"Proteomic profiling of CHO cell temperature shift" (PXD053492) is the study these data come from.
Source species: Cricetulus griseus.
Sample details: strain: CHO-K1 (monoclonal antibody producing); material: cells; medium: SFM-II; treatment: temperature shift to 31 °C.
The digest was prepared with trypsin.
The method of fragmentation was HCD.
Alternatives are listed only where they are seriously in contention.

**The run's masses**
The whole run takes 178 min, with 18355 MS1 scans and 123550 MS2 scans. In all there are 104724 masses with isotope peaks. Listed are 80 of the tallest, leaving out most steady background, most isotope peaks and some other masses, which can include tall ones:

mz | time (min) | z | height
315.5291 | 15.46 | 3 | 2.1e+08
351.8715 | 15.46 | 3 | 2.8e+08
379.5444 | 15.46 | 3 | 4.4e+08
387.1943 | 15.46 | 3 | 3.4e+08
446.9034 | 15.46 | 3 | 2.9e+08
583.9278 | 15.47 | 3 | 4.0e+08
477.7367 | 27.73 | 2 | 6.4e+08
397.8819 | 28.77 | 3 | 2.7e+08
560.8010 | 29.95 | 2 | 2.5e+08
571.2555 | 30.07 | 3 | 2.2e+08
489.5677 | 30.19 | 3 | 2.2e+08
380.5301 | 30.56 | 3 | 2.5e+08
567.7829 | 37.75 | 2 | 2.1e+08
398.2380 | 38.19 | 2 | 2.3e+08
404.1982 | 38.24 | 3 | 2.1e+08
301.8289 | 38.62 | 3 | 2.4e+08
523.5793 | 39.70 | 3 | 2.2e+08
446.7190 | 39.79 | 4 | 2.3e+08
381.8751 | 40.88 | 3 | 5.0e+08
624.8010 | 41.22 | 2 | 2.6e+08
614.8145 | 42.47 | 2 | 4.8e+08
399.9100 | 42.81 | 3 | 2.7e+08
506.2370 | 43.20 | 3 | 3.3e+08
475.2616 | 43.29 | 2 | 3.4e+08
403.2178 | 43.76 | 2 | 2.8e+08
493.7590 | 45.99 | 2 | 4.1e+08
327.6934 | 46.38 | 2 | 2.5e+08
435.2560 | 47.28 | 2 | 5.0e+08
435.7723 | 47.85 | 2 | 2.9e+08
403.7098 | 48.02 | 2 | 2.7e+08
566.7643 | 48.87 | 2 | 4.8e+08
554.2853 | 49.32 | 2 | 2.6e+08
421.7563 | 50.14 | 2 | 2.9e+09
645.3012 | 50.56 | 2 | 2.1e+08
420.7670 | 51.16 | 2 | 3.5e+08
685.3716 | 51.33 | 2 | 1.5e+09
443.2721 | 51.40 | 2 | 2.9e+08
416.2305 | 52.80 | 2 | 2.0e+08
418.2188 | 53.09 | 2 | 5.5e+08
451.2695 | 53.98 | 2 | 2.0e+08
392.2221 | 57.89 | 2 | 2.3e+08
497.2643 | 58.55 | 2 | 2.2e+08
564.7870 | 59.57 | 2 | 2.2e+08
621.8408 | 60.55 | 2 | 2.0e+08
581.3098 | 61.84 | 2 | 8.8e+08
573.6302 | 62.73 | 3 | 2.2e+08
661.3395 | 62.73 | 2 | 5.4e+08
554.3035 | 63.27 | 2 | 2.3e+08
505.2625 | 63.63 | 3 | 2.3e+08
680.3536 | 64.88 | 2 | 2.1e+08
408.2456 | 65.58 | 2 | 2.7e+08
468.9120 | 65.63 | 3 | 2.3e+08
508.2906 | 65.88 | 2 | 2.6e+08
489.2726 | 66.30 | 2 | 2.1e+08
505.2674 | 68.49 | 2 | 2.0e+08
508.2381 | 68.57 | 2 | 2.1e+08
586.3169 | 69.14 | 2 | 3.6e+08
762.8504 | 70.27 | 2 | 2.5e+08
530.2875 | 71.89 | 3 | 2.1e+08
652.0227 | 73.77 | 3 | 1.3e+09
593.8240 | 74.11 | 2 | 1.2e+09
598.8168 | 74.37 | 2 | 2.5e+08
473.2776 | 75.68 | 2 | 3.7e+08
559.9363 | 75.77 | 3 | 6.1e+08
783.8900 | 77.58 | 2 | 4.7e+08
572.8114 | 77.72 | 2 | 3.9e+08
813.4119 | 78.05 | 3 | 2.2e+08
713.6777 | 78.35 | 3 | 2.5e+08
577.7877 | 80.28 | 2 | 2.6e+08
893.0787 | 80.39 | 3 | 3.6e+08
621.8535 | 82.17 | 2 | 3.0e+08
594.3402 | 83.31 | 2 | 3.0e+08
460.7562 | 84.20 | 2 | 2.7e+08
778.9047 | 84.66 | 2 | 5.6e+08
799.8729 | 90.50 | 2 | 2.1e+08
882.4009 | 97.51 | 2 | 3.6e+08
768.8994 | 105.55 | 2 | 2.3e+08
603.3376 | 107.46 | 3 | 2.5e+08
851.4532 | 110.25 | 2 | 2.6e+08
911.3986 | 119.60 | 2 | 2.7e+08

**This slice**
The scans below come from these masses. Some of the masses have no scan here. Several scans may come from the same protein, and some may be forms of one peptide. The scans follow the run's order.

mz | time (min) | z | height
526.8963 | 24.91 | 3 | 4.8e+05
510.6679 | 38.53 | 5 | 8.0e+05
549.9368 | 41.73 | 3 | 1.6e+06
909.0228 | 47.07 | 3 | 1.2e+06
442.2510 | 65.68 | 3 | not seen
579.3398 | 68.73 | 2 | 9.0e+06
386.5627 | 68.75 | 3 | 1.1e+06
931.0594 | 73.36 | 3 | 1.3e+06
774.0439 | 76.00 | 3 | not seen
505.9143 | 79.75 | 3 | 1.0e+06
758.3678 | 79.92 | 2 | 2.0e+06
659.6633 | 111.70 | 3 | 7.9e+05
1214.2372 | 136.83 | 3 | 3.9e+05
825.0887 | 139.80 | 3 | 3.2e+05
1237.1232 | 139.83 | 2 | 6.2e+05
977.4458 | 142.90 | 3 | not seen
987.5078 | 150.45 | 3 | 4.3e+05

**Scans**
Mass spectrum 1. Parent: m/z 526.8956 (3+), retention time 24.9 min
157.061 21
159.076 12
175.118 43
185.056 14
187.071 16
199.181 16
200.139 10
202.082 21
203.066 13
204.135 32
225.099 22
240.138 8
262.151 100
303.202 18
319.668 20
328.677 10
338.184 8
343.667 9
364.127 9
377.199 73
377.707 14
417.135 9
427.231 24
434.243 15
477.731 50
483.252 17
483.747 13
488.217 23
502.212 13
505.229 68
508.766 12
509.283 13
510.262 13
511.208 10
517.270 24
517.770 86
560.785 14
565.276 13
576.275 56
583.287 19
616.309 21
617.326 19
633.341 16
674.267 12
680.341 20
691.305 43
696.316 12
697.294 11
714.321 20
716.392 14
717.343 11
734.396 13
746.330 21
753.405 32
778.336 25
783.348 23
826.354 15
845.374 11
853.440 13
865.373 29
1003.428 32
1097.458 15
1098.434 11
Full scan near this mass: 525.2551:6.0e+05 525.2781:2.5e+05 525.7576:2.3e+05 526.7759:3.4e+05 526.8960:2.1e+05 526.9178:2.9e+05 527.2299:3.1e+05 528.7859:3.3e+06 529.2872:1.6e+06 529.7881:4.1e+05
Likeliest peptide: SGISHTMSSDAQDSR
Match confidence: secure
Protein: Cobl-like 1 (A0A8C2LUC7)
What each peak is: y2 262.151, y4 505.229, y5 576.275, y6 691.305, y1 175.118, b10 1003.428, y8 865.373, y7 778.336, y4-NH3 488.217, b8-H2O 783.348, SH internal 225.099, y14²⁺ 746.330, b7 714.321, b6 583.287, DA internal 187.071, y10 1097.458, SD-H2O internal 185.056, b10²⁺ 502.212, b6-H2O 565.276, SD internal 203.066, y6-NH3 674.267, b7-H2O 696.316, DA-CO internal 159.076, b3-H2O 240.138, ISH internal 338.184

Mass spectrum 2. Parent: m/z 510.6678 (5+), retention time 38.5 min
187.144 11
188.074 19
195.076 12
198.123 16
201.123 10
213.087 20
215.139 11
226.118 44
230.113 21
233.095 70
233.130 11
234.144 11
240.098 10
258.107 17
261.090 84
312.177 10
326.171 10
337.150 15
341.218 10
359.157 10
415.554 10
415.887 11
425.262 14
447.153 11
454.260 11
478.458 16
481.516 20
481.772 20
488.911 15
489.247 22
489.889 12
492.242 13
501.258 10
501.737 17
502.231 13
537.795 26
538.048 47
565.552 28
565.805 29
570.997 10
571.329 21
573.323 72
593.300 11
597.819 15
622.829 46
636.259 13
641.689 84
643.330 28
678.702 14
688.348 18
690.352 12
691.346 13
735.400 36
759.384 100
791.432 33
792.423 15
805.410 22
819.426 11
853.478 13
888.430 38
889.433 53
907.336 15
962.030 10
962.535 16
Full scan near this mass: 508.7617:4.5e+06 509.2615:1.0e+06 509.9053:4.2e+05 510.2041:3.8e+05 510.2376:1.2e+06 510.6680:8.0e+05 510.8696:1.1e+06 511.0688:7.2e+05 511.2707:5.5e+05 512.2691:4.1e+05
Likeliest peptide: GSQEPQPDLKPKPGLGTEQHLHR
Match confidence: probable
Protein: Cobl-like 1 (A0A8C2LUC7)
What each peak is: y17³⁺ 641.689, y11²⁺ 622.829, y13²⁺ 735.400, y8²⁺ 489.247, y17²⁺ 13C 962.535, y3 425.262, y6 819.426, y11³⁺ 13C 415.887, y2 312.177, y17²⁺ 962.030, y11³⁺ 415.554, y15³⁺ 570.997
Probable co-eluting peptide: MEADPELSK, charge 2, m/z 510.24; its peaks: y2 234.144, b2 261.090, b4 447.153, y5 573.323, y6 688.348, y7 759.384, y8 888.430

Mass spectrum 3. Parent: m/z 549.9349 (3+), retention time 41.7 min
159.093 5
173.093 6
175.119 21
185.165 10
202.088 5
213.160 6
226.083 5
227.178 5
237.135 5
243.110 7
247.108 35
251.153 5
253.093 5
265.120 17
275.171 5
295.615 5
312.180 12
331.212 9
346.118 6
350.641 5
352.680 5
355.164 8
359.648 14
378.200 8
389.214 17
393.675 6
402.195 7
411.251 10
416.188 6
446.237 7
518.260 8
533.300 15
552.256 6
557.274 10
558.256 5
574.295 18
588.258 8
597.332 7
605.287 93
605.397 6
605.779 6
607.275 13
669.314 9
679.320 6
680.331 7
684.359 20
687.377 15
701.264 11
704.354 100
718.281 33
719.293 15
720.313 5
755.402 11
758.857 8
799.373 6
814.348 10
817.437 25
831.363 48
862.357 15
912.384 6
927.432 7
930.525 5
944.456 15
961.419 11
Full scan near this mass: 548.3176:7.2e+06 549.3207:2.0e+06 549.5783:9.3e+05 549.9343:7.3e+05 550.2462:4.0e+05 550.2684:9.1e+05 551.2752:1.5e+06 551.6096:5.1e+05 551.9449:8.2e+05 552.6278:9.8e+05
Likeliest peptide: DKEC(+57.02)GQLLVSENQK
Match confidence: secure
Protein: PHD finger protein 6 (Phf6, G3HGI3)
What each peak is: y6 704.354, y5 605.287, b7 831.363, b6 718.281, y7 817.437, y3 389.214, b8 944.456, b6²⁺ 359.648, b6-NH3 701.264, LV-CO internal 185.165, b7-NH3 814.348, b10-NH3²⁺ 557.274, y5-NH3 588.258, y4 518.260, b3-H2O 355.164, b8-NH3 927.432, NQ internal 243.110, b7²⁺ 416.188, C(+57.02)GQ internal 346.118, LV internal 213.160, b5²⁺ 295.615, y6²⁺ 352.680, y8 930.525, y2 275.171, b6-H2O²⁺ 350.641
Probable co-eluting peptide: TKGDSDEEVIQDGVR, charge 3, m/z 549.93; its peaks: y1 175.119, b4 402.195, y4 446.237, y5 574.295, y6 687.377

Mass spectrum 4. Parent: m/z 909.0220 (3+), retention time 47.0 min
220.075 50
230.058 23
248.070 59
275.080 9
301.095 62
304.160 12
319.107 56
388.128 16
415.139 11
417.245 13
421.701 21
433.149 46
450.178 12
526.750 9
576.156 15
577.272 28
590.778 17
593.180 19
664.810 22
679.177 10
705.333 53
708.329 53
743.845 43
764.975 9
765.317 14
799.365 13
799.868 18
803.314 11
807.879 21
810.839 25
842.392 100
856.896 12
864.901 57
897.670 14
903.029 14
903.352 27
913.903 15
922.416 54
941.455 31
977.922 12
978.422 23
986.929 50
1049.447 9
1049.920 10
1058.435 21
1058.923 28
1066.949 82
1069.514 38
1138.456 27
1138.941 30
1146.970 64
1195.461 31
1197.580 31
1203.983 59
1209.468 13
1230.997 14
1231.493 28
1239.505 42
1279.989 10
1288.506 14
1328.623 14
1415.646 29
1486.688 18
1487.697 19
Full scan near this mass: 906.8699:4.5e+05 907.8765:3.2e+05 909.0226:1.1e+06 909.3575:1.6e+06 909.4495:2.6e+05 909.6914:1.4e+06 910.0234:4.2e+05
Likeliest peptide: C(+57.02)SANC(+57.02)C(+57.02)EDNQASMQQVHQC(+57.02)IER
Match confidence: secure
Protein: Protein FAM136A (Fam136a, A0A3L7GSN2)
What each peak is: y6 842.392, y17²⁺ 1066.949, y18²⁺ 1146.970, b3-H2O 301.095, y19²⁺ 1203.983, b2 248.070, y14²⁺ 864.901, b3 319.107, y15²⁺ 922.416, y11²⁺ 708.329, y5 705.333, y16²⁺ 986.929, a2 220.075, b4 433.149, y12²⁺ 743.845, y20²⁺ 1239.505, y8 1069.514, y9 1197.580, y19-NH3²⁺ 1195.461, y7 941.455, y11 1415.646, y20-NH3²⁺ 13C 1231.493, y4 577.272, y18-NH3²⁺ 1138.456, precursor-NH3³⁺ 903.352, b2-H2O 230.058, y16-NH3²⁺ 978.422, y10²⁺ 664.810, y17-NH3²⁺ 1058.435, y6²⁺ 421.701, y13²⁺ 807.879, b5 593.180, y12 13C 1487.697, y12 1486.688, y13-NH3²⁺ 13C 799.868, y9-NH3²⁺ 590.778, y15-NH3²⁺ 913.903, b5-NH3 576.156, precursor-H2O³⁺ 903.029, y20-NH3²⁺ 1230.997, y10 1328.623, y13-NH3²⁺ 799.365, y3 417.245, y2 304.160, y16-H2O²⁺ 977.922, b4-H2O 415.139, y8-NH3²⁺ 526.750, NC(+57.02) internal 275.080

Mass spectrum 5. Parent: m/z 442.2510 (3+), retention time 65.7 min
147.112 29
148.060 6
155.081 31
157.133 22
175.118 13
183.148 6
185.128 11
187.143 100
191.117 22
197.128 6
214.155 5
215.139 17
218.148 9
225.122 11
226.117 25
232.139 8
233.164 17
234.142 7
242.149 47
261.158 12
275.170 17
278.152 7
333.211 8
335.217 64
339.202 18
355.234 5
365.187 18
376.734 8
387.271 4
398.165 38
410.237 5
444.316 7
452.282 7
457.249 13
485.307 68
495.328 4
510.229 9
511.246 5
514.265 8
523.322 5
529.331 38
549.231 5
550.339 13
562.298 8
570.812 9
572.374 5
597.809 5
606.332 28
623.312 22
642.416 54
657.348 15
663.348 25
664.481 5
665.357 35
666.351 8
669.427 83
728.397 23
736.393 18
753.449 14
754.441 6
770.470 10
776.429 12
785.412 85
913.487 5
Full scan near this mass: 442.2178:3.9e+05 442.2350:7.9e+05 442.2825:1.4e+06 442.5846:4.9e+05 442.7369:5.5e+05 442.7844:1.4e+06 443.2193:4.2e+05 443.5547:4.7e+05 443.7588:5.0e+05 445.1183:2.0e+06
Likeliest peptide: LALNHIGQISMK
Match confidence: secure
Protein: Ribosome-recycling factor, mitochondrial (Mrrf, A0A9J7GAW3)
What each peak is: y1 147.112, y5 606.332, y6 663.348, a2 157.133, y3 365.187, y8²⁺ 457.249, y7 776.429, b2 185.128, y10²⁺ 570.812, y10-NH3²⁺ 562.298, y9²⁺ 514.265, y2 278.152, y11-NH3²⁺ 597.809, y8 913.487

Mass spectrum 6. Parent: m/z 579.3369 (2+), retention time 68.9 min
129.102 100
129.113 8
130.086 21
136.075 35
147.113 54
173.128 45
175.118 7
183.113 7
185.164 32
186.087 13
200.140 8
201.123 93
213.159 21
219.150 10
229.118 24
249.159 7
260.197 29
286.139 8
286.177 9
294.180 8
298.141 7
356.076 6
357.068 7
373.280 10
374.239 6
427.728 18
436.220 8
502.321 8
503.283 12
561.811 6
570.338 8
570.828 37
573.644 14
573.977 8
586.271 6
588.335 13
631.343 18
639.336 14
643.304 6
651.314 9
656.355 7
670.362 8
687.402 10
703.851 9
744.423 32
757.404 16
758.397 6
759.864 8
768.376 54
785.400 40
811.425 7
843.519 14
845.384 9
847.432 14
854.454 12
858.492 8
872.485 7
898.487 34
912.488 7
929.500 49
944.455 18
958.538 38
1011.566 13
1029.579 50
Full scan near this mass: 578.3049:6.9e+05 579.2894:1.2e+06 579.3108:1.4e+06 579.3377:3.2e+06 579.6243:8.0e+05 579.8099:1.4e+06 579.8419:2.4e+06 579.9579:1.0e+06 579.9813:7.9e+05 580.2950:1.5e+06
Likeliest peptide: KADEVLEILK
Match confidence: probable
Protein: U5 small nuclear ribonucleoprotein 200 kDa helicase (Snrnp200, A0A8C2MWE0)
What each peak is: y1-H2O 129.102, b7-NH3 768.376, y1 147.113, y9 1029.579, b7 785.400, y8 958.538, precursor-NH3²⁺ 570.828, b8 898.487, y2 260.197, y1-NH3 130.086, a7 757.404, b6-NH3 639.336, y7 843.519, b9 1011.566, y3 373.280, precursor-H2O²⁺ 570.338, y4 502.321, b2 200.140, b6 656.355, b3-NH3 298.141, b2-NH3 183.113
Probable co-eluting peptide: DLGQLQENLK, charge 2, m/z 579.31; its peaks: b2 229.118, b3 286.139, y3 374.239, y4 503.283, y5 631.343, y6 744.423, y7 872.485, y8 929.500

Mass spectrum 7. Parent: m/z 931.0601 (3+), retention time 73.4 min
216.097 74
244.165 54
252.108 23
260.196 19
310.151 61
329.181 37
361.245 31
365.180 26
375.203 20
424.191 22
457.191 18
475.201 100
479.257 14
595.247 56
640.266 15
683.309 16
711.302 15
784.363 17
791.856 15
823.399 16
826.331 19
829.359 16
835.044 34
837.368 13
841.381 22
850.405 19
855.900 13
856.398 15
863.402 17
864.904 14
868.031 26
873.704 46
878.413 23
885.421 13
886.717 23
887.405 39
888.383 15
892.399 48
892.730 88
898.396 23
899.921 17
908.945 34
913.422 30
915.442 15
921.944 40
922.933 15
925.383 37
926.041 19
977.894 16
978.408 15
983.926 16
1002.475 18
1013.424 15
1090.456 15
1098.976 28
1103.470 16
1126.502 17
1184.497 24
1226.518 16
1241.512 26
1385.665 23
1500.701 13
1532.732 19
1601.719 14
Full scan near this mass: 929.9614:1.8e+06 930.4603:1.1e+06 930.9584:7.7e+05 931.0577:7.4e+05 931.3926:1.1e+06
Likeliest peptide: TAHNSEADLEETFNEHELEPSS(+79.97)PK
Match confidence: favoured
Lower-ranked matches: TAHNSEADLEETFNEHELEPS(+79.97)SPK (outside chance)
Protein: PHD finger protein 6 (Phf6, G3HGI3)
What each peak is for the first candidate: y8-NH3²⁺ 475.201, b3 310.151, y5 595.247, y2 244.165, precursor-NH3³⁺ 925.383, b19²⁺ 1098.976, y21²⁺ 1241.512, y20²⁺ 1184.497, precursor-H3PO4³⁺ 898.396, b4 424.191, b8 826.331, b17²⁺ 977.894, y9 1103.470, a7 683.309, b7 711.302, b19-NH3²⁺ 1090.456, b6 640.266, y7 837.368

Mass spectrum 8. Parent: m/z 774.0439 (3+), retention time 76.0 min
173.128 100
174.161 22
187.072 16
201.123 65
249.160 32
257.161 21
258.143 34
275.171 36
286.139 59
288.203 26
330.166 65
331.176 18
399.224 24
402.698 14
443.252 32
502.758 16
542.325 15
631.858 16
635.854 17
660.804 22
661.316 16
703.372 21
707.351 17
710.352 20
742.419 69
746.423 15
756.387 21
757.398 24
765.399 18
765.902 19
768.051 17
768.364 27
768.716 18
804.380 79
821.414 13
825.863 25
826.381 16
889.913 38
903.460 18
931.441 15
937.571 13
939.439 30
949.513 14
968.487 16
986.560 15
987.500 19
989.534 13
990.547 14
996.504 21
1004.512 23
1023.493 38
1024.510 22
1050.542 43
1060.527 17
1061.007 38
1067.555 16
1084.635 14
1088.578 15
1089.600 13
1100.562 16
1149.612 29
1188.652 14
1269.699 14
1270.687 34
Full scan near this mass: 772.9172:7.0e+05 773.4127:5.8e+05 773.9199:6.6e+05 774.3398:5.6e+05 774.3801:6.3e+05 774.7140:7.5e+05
Likeliest peptide: SLEIVKDWESETVGNKDDQK
Match confidence: secure
Protein: Cobl-like 1 (A0A8C2LUC7)
What each peak is: a2 173.128, y7 804.380, b3 330.166, b2 201.123, b18²⁺ 1023.493, y15²⁺ 889.913, y2 275.171, y2-NH3 258.143, b4 443.252, y16²⁺ 939.439, y13²⁺ 768.364, y14²⁺ 825.863, y9 1004.512, y2-H2O 257.161, y8 903.460, precursor-H2O³⁺ 768.051, y18³⁺ 707.351, y18²⁺ 1060.527, y9²⁺ 502.758, b9 1100.562, b5 542.325, y7²⁺ 402.698

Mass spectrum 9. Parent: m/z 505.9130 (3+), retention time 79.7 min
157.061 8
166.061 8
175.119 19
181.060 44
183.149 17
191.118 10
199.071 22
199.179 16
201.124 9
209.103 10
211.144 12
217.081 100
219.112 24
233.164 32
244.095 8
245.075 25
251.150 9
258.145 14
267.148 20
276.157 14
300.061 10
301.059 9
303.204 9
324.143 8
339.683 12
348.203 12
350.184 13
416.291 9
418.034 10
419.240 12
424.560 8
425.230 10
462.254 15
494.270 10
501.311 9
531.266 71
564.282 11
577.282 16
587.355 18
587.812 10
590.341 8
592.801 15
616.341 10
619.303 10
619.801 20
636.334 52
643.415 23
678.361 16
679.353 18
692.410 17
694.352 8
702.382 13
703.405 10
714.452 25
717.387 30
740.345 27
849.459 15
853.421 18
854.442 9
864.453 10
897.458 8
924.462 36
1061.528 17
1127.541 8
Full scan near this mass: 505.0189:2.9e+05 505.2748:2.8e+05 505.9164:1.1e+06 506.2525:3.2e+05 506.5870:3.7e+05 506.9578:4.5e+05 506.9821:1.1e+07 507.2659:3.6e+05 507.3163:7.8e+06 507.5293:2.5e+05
Likeliest peptide: DEPLHALYDSVEK
Match confidence: secure
Protein: Asparagine synthetase [glutamine-hydrolyzing] (ASNS, P19891)
What each peak is: a2 217.081, y9²⁺ 531.266, y11²⁺ 636.334, y8 924.462, y6 740.345, b2 245.075, y7 853.421, y9 1061.528, y5 577.282, y4 462.254, y2 276.157, y2-H2O 258.145, PLHA internal 419.240, PLH internal 348.203, y10²⁺ 587.812, y11³⁺ 424.560

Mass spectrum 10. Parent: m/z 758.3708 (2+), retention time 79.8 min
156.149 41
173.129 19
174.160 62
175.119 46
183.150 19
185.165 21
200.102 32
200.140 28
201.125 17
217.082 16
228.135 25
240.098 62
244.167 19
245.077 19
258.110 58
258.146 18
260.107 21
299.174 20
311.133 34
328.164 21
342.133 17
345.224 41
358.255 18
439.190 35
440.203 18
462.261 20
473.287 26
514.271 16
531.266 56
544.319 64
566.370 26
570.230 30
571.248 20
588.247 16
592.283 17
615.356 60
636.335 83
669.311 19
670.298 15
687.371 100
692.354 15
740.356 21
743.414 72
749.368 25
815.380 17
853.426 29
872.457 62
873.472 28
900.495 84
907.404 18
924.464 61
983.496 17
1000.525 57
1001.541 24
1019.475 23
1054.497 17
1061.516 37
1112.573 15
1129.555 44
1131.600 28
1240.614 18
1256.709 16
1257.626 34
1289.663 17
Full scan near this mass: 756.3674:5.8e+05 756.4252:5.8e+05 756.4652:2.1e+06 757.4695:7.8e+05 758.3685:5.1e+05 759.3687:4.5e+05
The same neutral mass as scan 9, at another charge and at about the same time. Shared peaks include scan 9's b2, y4, y6, y7, y8, y9, y9²⁺ and y11²⁺.
Likeliest peptide: DEPLHALYDSVEK
Match confidence: secure
Protein: Asparagine synthetase [glutamine-hydrolyzing] (ASNS, P19891)
What each peak is: y11²⁺ 636.335, y8 924.464, y9²⁺ 531.266, y9 1061.516, y7 853.426, precursor-H2O²⁺ 749.368, y6 740.356, y4 462.261, b2 245.077, y2-H2O 258.146, b5 592.283, b9 1054.497, b3 342.133, a2 217.082, y12-NH3²⁺ 692.354
Probable co-eluting peptide: EQAQMVQSLQEQEQAAQGLR, charge 3, m/z 758.04; its peaks: y1 175.119, b2 258.110, y3 345.224, y5 544.319, b5 588.247, y6 615.356, y7 743.414, y8 872.457, y10 1129.555, y11 1257.626

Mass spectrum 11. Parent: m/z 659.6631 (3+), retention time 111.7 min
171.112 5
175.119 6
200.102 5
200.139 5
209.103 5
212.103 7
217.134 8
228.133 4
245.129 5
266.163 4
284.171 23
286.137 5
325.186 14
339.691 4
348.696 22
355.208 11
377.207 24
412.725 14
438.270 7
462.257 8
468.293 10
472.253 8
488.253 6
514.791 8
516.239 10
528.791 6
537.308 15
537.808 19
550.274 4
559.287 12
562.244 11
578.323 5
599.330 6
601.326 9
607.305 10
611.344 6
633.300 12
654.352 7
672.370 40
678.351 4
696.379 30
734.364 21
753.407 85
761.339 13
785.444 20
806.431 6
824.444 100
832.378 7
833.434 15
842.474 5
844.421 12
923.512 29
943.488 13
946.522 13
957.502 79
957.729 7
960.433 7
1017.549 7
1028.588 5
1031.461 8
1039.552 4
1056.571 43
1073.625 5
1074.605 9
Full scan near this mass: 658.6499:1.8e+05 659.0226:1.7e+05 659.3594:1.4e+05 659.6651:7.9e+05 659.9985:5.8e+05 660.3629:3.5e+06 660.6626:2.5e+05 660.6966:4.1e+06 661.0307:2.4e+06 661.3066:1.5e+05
Likeliest peptide: C(+39.99)HAPLAQAQALVTSELER
Match confidence: outside chance
Protein: Protein FAM136A (Fam136a, A0A3L7GSN2), if the peptide is right
What each peak is: y6 734.364, y7 833.434, b7 761.339, y8 946.522, b5 562.244, b10²⁺ 516.239, y9 1017.549, b9 960.433, b8 832.378, y1 175.119

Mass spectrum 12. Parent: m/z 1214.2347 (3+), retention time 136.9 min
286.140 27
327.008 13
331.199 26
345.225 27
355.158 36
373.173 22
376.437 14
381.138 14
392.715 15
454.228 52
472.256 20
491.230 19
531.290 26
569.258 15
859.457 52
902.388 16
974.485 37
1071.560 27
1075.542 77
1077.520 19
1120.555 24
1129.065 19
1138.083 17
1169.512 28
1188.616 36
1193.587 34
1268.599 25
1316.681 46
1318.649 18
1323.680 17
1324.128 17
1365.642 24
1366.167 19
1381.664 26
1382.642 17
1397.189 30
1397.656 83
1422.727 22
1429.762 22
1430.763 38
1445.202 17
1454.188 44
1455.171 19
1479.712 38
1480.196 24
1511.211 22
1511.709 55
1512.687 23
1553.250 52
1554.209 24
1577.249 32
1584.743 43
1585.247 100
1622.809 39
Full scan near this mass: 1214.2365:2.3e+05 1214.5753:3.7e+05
Likeliest peptide: none found

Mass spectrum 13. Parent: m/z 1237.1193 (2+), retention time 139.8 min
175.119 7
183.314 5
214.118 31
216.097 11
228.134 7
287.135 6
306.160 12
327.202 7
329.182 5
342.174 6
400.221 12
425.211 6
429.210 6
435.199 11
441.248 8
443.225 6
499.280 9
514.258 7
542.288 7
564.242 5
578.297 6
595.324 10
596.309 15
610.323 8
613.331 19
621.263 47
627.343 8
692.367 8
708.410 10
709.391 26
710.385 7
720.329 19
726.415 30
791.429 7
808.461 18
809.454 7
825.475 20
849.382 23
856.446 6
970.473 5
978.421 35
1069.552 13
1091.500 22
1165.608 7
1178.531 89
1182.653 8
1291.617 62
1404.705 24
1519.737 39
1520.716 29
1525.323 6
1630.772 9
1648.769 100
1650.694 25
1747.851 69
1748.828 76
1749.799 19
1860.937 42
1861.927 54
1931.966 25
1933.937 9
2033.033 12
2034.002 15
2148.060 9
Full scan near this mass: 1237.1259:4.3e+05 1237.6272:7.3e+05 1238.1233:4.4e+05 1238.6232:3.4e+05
Likeliest peptide: VNINTALVEDIISLEEVGEEMR
Match confidence: secure
Protein: Ribosome-recycling factor, mitochondrial (Mrrf, A0A9J7GAW3)
What each peak is: y14 1648.769, y10 1178.531, y15 1747.851, y11 1291.617, y16 13C 1861.927, y5 621.263, y16 1860.937, y13 1519.737, y8 978.421, b2 214.118, b7 726.415, b7-NH3 709.391, y17 1931.966, y12 1404.705, y7 849.382, y9 1091.500, b8 825.475, y6 720.329, b6 613.331, b8-NH3 808.461, b6-NH3 596.309, b10 1069.552, y18 2033.033, y2 306.160, INTA internal 400.221, y3 435.199, NT internal 216.097, b6-H2O 595.324, b7-H2O 708.410, y14-H2O 1630.772, b11 1182.653, b4 441.248, b5 542.288, NI internal 228.134, b3 327.202, b11-NH3 1165.608, y1 175.119, NTA internal 287.135, NINT internal 443.225, NIN internal 342.174, y4 564.242, INT internal 329.182

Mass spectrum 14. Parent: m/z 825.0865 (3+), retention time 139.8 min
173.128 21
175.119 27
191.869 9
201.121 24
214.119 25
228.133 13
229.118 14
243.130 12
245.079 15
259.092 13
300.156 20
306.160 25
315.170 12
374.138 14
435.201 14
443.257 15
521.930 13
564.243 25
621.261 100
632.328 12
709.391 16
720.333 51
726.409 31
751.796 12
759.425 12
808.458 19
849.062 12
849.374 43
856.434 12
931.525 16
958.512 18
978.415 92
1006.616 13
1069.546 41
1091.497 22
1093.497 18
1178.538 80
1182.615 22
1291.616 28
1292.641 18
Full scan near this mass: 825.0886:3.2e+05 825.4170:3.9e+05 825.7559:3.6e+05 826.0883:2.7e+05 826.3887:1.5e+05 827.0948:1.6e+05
The same neutral mass as scan 13, at another charge and at about the same time. Shared peaks include that scan's y4, y5, y6, y7, y8, y9, y10 and y11.
Likeliest peptide: VNINTALVEDIISLEEVGEEMR
Match confidence: secure
Protein: Ribosome-recycling factor, mitochondrial (Mrrf, A0A9J7GAW3)
What each peak is: y5 621.261, y8 978.415, y10 1178.538, y6 720.333, y7 849.374, b10 1069.546, b7 726.409, y11 1291.616, y1 175.119, y4 564.243, y2 306.160, b2 214.119, IS internal 201.121, b11 1182.615, y9 1091.497, IS-CO internal 173.128, b8-NH3 808.458, b7-NH3 709.391, VE internal 229.118, y3 435.201, EE internal 259.092, NI internal 228.133

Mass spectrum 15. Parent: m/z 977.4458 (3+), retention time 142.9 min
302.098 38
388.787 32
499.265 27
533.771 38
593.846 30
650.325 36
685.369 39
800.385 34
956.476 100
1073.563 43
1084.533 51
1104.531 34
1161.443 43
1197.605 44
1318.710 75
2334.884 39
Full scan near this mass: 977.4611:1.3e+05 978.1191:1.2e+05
Likeliest peptide: IGAGDLEDC(+57.02)DDIEDTLLQGVDSLFYR selected as M+1
Match confidence: uncertain
Protein: FLYWCH-type zinc finger-containing protein 1 (H671_7g18552, A0A061HZZ3), if the peptide is right
What each peak is: y8 956.476, y9 1084.533, y10 1197.605, b11 1161.443, y5 685.369, y9-H2O²⁺ 533.771, y6 800.385

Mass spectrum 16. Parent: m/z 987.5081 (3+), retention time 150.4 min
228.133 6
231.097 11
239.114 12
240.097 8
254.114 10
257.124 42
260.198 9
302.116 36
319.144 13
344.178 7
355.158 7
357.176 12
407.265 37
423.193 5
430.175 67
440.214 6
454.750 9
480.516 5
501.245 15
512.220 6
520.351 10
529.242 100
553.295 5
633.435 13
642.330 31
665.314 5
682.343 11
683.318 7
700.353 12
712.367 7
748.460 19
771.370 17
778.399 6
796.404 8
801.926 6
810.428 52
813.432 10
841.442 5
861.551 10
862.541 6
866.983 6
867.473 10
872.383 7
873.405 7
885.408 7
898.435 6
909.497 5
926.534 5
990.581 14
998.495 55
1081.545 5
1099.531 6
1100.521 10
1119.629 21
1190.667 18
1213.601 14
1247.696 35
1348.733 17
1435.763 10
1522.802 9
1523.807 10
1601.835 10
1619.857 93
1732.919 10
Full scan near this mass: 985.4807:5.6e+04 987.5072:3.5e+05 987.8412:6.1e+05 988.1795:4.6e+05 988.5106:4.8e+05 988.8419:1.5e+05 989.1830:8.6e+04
Likeliest peptide: (+42.01)-MQQVLENLTELPSSTGAEEIDLIFLK
Match confidence: secure
Protein: MAGUK p55 subfamily member 2 (Pals2, A0A8C2M6D2)
What each peak is: b4 529.242, y15 1619.857, b3 430.175, b8 998.495, y15²⁺ 810.428, QQ internal 257.124, y3 407.265, b2 302.116, y11 1247.696, b5 642.330, y9 1119.629, y6 748.460, y10 1190.667, b6 771.370, y12 1348.733, a4 501.245, y8 990.581, y5 633.435, LEN internal 357.176, TE internal 231.097, y14 13C 1523.807, y7 861.551, y13 1435.763, y4 520.351, y15-H2O 1601.835, y16 1732.919, y2 260.198, y14 1522.802, b7 885.408, y16²⁺ 866.983, b4-NH3 512.220, QV internal 228.133, y15-NH3²⁺ 801.926, b9 1099.531, b9-H2O 1081.545

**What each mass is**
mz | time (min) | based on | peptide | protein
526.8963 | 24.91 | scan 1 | SGISHTMSSDAQDSR | Cobl-like 1 (A0A8C2LUC7)
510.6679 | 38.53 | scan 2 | GSQEPQPDLKPKPGLGTEQHLHR | Cobl-like 1 (A0A8C2LUC7)
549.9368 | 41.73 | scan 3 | DKEC(+57.02)GQLLVSENQK | Phf6
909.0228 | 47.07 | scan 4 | C(+57.02)SANC(+57.02)C(+57.02)EDNQASMQQVHQC(+57.02)IER | Fam136a
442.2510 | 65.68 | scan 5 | LALNHIGQISMK | Mrrf
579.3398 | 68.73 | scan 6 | KADEVLEILK | Snrnp200
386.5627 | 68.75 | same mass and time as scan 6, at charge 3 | KADEVLEILK | Snrnp200
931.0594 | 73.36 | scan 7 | TAHNSEADLEETFNEHELEPSS(+79.97)PK (site uncertain) | Phf6
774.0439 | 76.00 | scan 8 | SLEIVKDWESETVGNKDDQK | Cobl-like 1 (A0A8C2LUC7)
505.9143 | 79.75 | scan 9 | DEPLHALYDSVEK | ASNS
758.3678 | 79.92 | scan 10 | DEPLHALYDSVEK | ASNS
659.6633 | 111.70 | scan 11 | C(+39.99)HAPLAQAQALVTSELER (only a guess) | Fam136a, if the peptide is right
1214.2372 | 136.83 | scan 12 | unknown | -
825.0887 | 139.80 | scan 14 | VNINTALVEDIISLEEVGEEMR | Mrrf
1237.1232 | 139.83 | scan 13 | VNINTALVEDIISLEEVGEEMR | Mrrf
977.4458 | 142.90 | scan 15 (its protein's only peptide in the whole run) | IGAGDLEDC(+57.02)DDIEDTLLQGVDSLFYR selected as M+1 (uncertain) | FLYWCH-type zinc finger-containing protein 1 (A0A061HZZ3), if the peptide is right (rests on one peptide)
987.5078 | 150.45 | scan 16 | (+42.01)-MQQVLENLTELPSSTGAEEIDLIFLK | Pals2

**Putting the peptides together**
- Scans 1, 2 and 8: 3 peptides of Cobl-like 1 (A0A8C2LUC7). These scans cover residues 792-811, 839-861 and 1229-1243 of its 1243 residues.
- Scans 3 and 7: 2 peptides of PHD finger protein 6 (Phf6, G3HGI3). These scans cover residues 25-38 and 134-157 of its 364 residues.
- Scans 5, 13 and 14: 2 peptides of Ribosome-recycling factor, mitochondrial (Mrrf, A0A9J7GAW3). These scans cover residues 72-93 and 128-139 of its 262 residues.